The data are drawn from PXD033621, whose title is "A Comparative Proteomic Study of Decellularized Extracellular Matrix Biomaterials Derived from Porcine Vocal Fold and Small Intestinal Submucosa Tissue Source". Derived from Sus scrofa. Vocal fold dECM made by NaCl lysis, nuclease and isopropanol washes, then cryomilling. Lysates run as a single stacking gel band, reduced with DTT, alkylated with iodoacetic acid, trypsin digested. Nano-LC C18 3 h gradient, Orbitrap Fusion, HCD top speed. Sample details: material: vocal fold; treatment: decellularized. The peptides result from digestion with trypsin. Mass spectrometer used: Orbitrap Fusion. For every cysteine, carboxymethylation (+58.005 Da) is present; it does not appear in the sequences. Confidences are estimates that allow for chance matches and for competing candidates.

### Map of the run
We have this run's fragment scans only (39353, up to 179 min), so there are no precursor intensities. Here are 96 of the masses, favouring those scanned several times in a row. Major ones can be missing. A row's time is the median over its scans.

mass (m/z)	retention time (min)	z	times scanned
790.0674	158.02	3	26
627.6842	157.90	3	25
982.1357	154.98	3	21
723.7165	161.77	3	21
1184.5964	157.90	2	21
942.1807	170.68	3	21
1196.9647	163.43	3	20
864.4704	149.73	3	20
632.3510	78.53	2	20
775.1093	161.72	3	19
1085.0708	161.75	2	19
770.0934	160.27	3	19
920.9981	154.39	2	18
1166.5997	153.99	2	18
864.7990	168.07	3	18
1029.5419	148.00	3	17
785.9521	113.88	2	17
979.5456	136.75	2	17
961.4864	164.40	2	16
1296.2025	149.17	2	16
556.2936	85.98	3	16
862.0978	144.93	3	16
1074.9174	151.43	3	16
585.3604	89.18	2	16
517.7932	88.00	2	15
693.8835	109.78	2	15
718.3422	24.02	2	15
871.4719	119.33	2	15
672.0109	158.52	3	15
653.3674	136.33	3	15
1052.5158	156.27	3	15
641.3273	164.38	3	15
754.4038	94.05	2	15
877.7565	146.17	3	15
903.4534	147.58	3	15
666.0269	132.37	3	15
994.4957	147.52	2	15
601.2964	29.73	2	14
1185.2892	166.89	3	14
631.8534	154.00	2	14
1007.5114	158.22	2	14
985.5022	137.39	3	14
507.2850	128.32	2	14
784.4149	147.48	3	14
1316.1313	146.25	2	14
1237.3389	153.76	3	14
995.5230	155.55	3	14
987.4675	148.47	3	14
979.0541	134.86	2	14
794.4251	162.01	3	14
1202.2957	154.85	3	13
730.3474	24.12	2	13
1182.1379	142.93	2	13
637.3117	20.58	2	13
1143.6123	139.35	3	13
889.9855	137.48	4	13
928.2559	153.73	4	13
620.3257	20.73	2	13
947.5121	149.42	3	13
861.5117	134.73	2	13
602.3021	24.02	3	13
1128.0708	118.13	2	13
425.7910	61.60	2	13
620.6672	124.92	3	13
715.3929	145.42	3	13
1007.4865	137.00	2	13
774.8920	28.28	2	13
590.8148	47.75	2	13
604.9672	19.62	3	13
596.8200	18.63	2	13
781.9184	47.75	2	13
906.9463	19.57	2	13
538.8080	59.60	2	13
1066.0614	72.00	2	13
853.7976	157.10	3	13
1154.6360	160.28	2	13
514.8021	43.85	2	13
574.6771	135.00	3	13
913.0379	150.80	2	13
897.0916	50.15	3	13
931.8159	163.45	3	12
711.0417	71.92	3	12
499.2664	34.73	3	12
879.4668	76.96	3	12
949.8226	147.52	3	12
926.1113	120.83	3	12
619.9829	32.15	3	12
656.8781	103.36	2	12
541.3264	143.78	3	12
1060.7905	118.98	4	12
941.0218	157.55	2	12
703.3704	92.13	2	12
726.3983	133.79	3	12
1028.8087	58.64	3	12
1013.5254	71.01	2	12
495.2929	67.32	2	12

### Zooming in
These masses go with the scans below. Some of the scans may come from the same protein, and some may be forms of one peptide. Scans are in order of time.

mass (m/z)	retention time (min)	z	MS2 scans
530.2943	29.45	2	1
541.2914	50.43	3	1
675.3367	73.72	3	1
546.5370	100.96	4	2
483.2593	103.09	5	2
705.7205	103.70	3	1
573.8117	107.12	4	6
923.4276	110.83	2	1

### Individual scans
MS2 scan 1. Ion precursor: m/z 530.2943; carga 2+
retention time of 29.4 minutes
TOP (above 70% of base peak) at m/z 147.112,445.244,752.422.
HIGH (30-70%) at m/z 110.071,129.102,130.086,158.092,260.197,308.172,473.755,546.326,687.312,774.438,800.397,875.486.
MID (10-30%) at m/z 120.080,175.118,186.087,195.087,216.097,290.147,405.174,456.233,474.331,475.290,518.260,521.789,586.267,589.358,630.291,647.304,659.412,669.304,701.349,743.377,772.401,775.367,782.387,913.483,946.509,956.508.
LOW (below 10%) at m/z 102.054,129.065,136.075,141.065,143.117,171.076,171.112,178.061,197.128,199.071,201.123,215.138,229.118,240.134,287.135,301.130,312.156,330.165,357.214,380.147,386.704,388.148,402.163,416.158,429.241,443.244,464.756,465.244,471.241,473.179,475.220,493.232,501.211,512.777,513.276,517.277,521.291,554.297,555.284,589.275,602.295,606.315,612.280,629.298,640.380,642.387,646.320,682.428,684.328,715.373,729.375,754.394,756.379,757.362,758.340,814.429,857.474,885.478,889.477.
Best hit: LGHYDTLIK [0.99]
Source protein: Protein S100-A12 (S100A12, P80310)
Fragment annotation:
  445.244 y7++
  752.422 y6
  147.112 y1
  473.755 y8++
  800.397 b7
  129.102 y1-H2O
  110.071 imm(H)
  130.086 y1-NH3
  687.312 b6
  308.172 b3
  260.197 y2
  782.387 b7-H2O
  589.358 y5
  474.331 y4
  669.304 b6-H2O
  195.087 int. GH
  946.509 y8
  772.401 a7
  586.267 b5
  521.789 precursor-NH3++
  913.483 b8
  136.075 imm(Y)
  443.244 a4
  521.291 precursor-H2O++
  493.232 int. YDTL
  416.158 int. HYD
  889.477 y7
  301.130 int. HY
  215.138 int. TL
  197.128 int. TL-H2O
  465.244 y8-NH3++
  380.147 int. YDT
  473.179 int. GHYD
  464.756 y8-H2O++
  312.156 int. DTL-H2O
  330.165 int. DTL
  143.117 a2
  171.112 b2
  471.241 b4

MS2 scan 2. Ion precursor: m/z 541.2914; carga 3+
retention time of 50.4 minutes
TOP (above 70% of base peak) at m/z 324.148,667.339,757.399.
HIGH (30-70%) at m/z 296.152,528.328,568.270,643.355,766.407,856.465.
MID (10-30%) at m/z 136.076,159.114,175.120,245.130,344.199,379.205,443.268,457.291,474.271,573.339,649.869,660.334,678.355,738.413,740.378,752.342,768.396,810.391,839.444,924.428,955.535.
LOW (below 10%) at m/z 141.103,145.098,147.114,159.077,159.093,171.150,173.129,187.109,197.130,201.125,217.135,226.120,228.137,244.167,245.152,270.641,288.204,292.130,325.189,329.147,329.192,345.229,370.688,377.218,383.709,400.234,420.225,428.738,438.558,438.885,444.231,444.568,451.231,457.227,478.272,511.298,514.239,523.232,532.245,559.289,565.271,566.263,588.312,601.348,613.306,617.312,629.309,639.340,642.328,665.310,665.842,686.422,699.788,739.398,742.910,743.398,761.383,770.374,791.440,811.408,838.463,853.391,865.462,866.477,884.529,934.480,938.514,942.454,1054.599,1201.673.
Best hit: HWPFVVVNDAGRPK [0.99]
Source protein: Heat shock protein family A (Hsp70) member 8 (HSPA8, A0A286ZWK2)
Fragment annotation:
  757.399 y7
  667.339 b5
  324.148 b2
  766.407 b6
  528.328 y5
  856.465 y8
  643.355 y6
  296.152 a2
  568.270 b4
  740.378 y7-NH3
  839.444 y8-NH3
  457.291 y4
  955.535 y9
  344.199 int. PFV
  649.869 y12++
  443.268 int. PFVV
  245.130 int. PF
  738.413 a6
  379.205 y7++
  938.514 y9-NH3
  428.738 y8++
  739.398 y7-H2O
  1054.599 y10
  217.135 int. PF-CO
  159.093 imm(W)
  244.167 y2
  639.340 a5
  329.147 int. VND
  147.114 y1
  370.688 y7-NH3++
  420.225 y8-NH3++
  838.463 y8-H2O
  601.348 y11++
  742.910 y13++
  1201.673 y11
  478.272 y9++
  383.709 b6++
  511.298 y5-NH3

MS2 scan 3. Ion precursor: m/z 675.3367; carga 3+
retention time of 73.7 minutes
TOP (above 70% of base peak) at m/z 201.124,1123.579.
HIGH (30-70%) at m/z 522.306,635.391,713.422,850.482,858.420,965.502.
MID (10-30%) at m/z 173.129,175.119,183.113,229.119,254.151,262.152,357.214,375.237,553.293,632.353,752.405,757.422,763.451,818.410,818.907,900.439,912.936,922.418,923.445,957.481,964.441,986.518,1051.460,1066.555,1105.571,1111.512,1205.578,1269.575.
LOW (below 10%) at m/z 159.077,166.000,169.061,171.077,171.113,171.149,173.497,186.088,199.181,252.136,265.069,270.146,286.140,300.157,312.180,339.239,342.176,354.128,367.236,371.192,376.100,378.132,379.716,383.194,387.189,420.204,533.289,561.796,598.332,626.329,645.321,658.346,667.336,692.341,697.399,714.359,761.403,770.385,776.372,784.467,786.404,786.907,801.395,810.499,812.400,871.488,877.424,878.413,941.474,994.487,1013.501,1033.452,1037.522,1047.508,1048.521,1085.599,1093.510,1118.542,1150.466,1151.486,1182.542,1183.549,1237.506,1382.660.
Best hit: LSSTPGVISAFSTMM(+15.99)SVHR [0.85]; else LSSTPGVISAFSTM(+15.99)MSVHR [0.10]
Positional isomers that this scan does not fully resolve.
Source protein: ATP synthase peripheral stalk subunit OSCP, mitochondrial (ATP5PO, Q2EN81)
Fragment annotation for the leading candidate:
  201.124 b2
  818.907 y15++ 13C
  818.410 y15++
  173.129 a2
  175.119 y1
  964.441 y8
  1269.575 y11
  1111.512 y9
  1205.578 y11-CH4SO
  183.113 b2-H2O
  900.439 y8-CH4SO
  1382.660 y12
  1183.549 y10 13C
  1182.542 y10
  270.146 b3-H2O
  371.192 b4-H2O
  1093.510 y9-H2O
  1118.542 y10-CH4SO
  1047.508 y9-CH4SO
  645.321 y5
  312.180 y2
  786.404 y15-CH4SO++

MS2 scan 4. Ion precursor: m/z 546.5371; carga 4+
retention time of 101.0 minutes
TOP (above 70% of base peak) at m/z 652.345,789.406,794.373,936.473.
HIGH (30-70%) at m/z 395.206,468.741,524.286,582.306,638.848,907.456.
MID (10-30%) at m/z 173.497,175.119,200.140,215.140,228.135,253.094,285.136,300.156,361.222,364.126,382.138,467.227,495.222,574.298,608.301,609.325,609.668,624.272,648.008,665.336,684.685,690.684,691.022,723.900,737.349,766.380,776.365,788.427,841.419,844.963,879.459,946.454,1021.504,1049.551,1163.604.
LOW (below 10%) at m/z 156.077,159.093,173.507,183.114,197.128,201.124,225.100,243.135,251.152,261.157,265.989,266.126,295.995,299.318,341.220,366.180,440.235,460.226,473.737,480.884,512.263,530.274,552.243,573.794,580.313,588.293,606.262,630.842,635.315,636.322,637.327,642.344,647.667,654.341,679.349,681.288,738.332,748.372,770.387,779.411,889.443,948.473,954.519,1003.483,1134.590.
Best hit: LEDHLEGIINIFHQYSVR [0.99]
Source protein: Protein S100-A12 (S100A12, P80310)
Fragment annotation:
  789.406 y6
  936.473 y7
  794.373 b7
  652.345 y5
  907.456 b8
  582.306 y9++
  638.848 y10++
  468.741 y7++
  395.206 y6++
  524.286 y4
  228.135 int. IN
  200.140 int. IN-CO
  495.222 b4
  215.140 a2
  691.022 y17+++ 13C
  788.427 y13++
  175.119 y1
  253.094 int. DH
  723.900 y12++
  609.325 y15+++
  382.138 int. EDH
  1163.604 y9
  879.459 a8
  467.227 a4
  844.963 y14++
  364.126 int. EDH-H2O
  737.349 b6
  1049.551 y8
  776.365 b7-H2O
  608.301 b5
  361.222 y3
  690.684 y17+++
  766.380 a7
  285.136 int. FH
  300.156 int. LEG
  647.667 y16+++
  889.443 b8-H2O
  573.794 y9-NH3++
  460.226 y7-NH3++
  779.411 y13-H2O++
  366.180 int. DHL
  1134.590 b10
  243.135 b2
  637.327 b16+++
  580.313 a5
  635.315 y5-NH3
  341.220 int. IIN
  266.126 int. HQ
  251.152 int. HL
  225.100 int. DH-CO
  512.263 int. NIFH

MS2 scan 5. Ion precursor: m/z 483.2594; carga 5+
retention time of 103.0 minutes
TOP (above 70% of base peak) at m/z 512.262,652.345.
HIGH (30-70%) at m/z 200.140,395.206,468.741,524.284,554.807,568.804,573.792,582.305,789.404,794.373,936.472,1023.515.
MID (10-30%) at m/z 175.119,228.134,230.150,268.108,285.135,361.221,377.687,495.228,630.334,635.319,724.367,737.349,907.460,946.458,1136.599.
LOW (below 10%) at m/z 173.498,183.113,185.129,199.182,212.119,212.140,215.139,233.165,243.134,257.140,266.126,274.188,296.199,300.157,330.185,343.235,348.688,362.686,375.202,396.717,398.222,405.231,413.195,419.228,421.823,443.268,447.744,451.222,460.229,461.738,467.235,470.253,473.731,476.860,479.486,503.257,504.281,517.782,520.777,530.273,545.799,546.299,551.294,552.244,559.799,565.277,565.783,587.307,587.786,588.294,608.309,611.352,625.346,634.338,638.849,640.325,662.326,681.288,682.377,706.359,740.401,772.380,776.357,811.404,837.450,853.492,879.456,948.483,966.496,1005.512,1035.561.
Against scan 4, the neutral mass is about 229.14 Da heavier. The peaks in common include that scan's y4, y5, y6, y6++, y7, y7++, y9++ and y10++. Shifted by that mass: that scan's b4 to 724.367 (b6 here), b5 to 837.450 (b7 here), b6 to 966.496 (b8 here), b7 to 1023.515 (b9 here), b8 to 1136.599 (b10 here).
Best hit: TKLEDHLEGIINIFHQYSVR [0.99]
Source protein: Protein S100-A12 (S100A12, P80310)
Fragment annotation:
  652.345 y5
  512.262 b9++
  789.404 y6
  468.741 y7++
  395.206 y6++
  582.305 y9++
  936.472 y7
  524.284 y4
  568.804 b10++
  573.792 y9-NH3++
  1023.515 b9
  200.140 int. IN-CO
  285.135 int. FH
  724.367 b6
  361.221 y3
  1136.599 b10
  228.134 int. IN
  630.334 b16+++
  175.119 y1
  635.319 y5-NH3
  230.150 b2
  503.257 b9-H2O++
  257.140 int. FH-CO
  634.338 y5-H2O
  837.450 b7
  625.346 b11++
  419.228 b7++
  559.799 b10-H2O++
  460.229 y7-NH3++
  274.188 y2
  343.235 b3
  638.849 y10++
  587.307 b5
  706.359 b6-H2O
  966.496 b8
  362.686 b6++
  948.483 b8-H2O
  413.195 int. FHQ
  1005.512 b9-H2O
  266.126 int. HQ
  243.134 int. LE
  212.140 b2-H2O
  772.380 y6-NH3
  300.157 int. LEG
  398.222 int. IFH
  375.202 int. NIF
  215.139 int. LE-CO

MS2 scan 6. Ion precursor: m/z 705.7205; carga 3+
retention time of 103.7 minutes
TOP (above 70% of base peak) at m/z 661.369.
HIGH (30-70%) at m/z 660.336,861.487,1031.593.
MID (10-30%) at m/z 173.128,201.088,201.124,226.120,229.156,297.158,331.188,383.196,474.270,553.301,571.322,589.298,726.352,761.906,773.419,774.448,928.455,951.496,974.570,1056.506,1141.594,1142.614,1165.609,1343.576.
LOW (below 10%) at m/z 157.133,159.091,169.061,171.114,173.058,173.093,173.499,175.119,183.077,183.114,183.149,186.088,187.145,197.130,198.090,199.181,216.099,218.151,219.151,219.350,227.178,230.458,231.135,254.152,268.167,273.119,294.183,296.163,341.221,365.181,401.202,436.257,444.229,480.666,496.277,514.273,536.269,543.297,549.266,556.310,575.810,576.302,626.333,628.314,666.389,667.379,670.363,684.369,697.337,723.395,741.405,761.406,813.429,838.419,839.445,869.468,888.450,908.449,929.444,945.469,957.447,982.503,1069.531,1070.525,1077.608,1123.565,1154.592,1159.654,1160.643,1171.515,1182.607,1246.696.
Best hit: EALSLGLGQSQGLSLPQAFAK [0.99]
Source protein: 26S proteasome non-ATPase regulatory subunit 9 (PSMD9, A0A8D0VEC5)
Fragment annotation:
  661.369 y6
  861.487 y8
  1031.593 y10
  774.448 y7
  331.188 y6++
  553.301 b6-H2O
  383.196 b4-H2O
  974.570 y9
  571.322 y11-H2O++
  226.120 int. PQ
  201.088 b2
  297.158 int. PQA
  201.124 y2-NH3
  1141.594 b12
  436.257 y4
  218.151 y2
  444.229 int. PQAF
  183.077 b2-H2O
  496.277 b5-H2O
  666.389 b7-H2O
  173.093 a2
  1159.654 y11
  216.099 int. QS
  401.202 b4
  869.468 b9
  296.163 b3-H2O
  273.119 int. GQS
  186.088 int. GQ
  183.114 y3++
  171.114 int. LG
  341.221 int. LGLG
  198.090 int. QS-H2O

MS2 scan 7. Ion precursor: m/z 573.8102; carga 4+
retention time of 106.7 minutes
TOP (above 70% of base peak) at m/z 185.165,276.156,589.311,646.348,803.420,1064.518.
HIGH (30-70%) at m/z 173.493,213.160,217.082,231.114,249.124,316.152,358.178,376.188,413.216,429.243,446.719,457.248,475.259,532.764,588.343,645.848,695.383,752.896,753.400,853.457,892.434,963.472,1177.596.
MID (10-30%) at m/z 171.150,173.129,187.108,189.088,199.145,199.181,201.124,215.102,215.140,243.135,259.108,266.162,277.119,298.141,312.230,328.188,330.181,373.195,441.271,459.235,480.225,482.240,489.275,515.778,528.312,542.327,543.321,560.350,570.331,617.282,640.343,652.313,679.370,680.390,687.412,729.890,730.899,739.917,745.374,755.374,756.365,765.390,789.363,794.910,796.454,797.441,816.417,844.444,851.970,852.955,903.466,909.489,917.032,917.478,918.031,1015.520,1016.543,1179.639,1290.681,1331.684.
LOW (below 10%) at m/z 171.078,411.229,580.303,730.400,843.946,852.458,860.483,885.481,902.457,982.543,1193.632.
Best hit: EFVVLVTDVLITAHDNIHKE [0.99]
Source protein: Protein S100-A12 (S100A12, P80310)
Fragment annotation:
  1064.518 y9
  589.311 y10++
  646.348 y11++ 13C
  185.165 int. VL-CO
  803.420 y14++
  276.156 y2
  532.764 y9++
  645.848 y11++
  588.343 b5
  457.248 b4-H2O
  358.178 b3-H2O
  892.434 y7
  213.160 int. VL
  753.400 y13++ 13C
  249.124 a2
  963.472 y8
  475.259 b4
  376.188 b3
  316.152 int. VTD
  752.896 y13++
  413.216 y3
  217.082 int. TD
  1177.596 y10
  695.383 y12++
  446.719 y7++
  853.457 y15++ 13C
  755.374 y6
  277.119 b2
  328.188 int. DVL
  570.331 b5-H2O
  201.124 int. VT
  482.240 y8++
  687.412 b6
  215.140 int. IT
  560.350 a5
  852.955 y15++
  171.150 int. VV-CO
  1290.681 y11
  266.162 int. HK
  199.145 int. VV
  187.108 int. DV-CO
  640.343 y5
  215.102 int. DV
  794.910 y14-NH3++
  909.489 y16++
  189.088 int. TD-CO
  259.108 b2-H2O
  480.225 int. HDNI
  298.141 int. VTD-H2O
  844.444 y15-NH3++
  312.230 int. VVL
  441.271 int. DVLI
  173.129 int. VT-CO
  885.481 b8-H2O
  580.303 y10-H2O++
  843.946 y15-H2O++

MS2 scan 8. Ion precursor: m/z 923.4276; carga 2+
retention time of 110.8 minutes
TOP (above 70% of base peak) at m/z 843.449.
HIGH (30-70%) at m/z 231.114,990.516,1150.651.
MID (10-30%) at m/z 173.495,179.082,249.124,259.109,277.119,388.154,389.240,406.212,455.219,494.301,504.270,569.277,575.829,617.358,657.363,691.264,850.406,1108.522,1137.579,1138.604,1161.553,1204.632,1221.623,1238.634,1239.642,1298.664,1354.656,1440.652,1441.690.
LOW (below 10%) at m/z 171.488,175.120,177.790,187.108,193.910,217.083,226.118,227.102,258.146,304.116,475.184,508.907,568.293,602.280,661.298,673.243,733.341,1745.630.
Best hit: EFESDTFFPEIDLEK [0.99]
Source protein: Dihydrofolate reductase (DHFR, P00377)
Fragment annotation:
  843.449 y7
  990.516 y8
  249.124 a2
  1137.579 y9
  504.270 y4
  691.264 b6-H2O
  1239.642 y10 13C
  277.119 b2
  1238.634 y10
  259.109 b2-H2O
  388.154 b3-H2O
  617.358 y5
  389.240 y3
  258.146 y2-H2O
  217.083 int. ES
  304.116 int. SDT
  475.184 b4-H2O
  227.102 int. PE

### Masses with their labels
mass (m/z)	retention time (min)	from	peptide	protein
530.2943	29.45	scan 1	LGHYDTLIK	S100A12
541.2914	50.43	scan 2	HWPFVVVNDAGRPK	HSPA8
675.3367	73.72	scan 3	LSSTPGVISAFSTMM(+15.99)SVHR (site uncertain)	ATP5PO
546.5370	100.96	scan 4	LEDHLEGIINIFHQYSVR	S100A12
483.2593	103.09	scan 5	TKLEDHLEGIINIFHQYSVR	S100A12
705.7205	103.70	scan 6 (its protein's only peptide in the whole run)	EALSLGLGQSQGLSLPQAFAK	PSMD9 (rests on one peptide)
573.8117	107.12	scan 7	EFVVLVTDVLITAHDNIHKE	S100A12
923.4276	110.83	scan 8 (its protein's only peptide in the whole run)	EFESDTFFPEIDLEK	DHFR (rests on one peptide)

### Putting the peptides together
- Scans 1, 4, 5 and 7: 4 peptides of Protein S100-A12 (S100A12, P80310). These scans cover residues 2-30 and 73-92 of its 92 residues.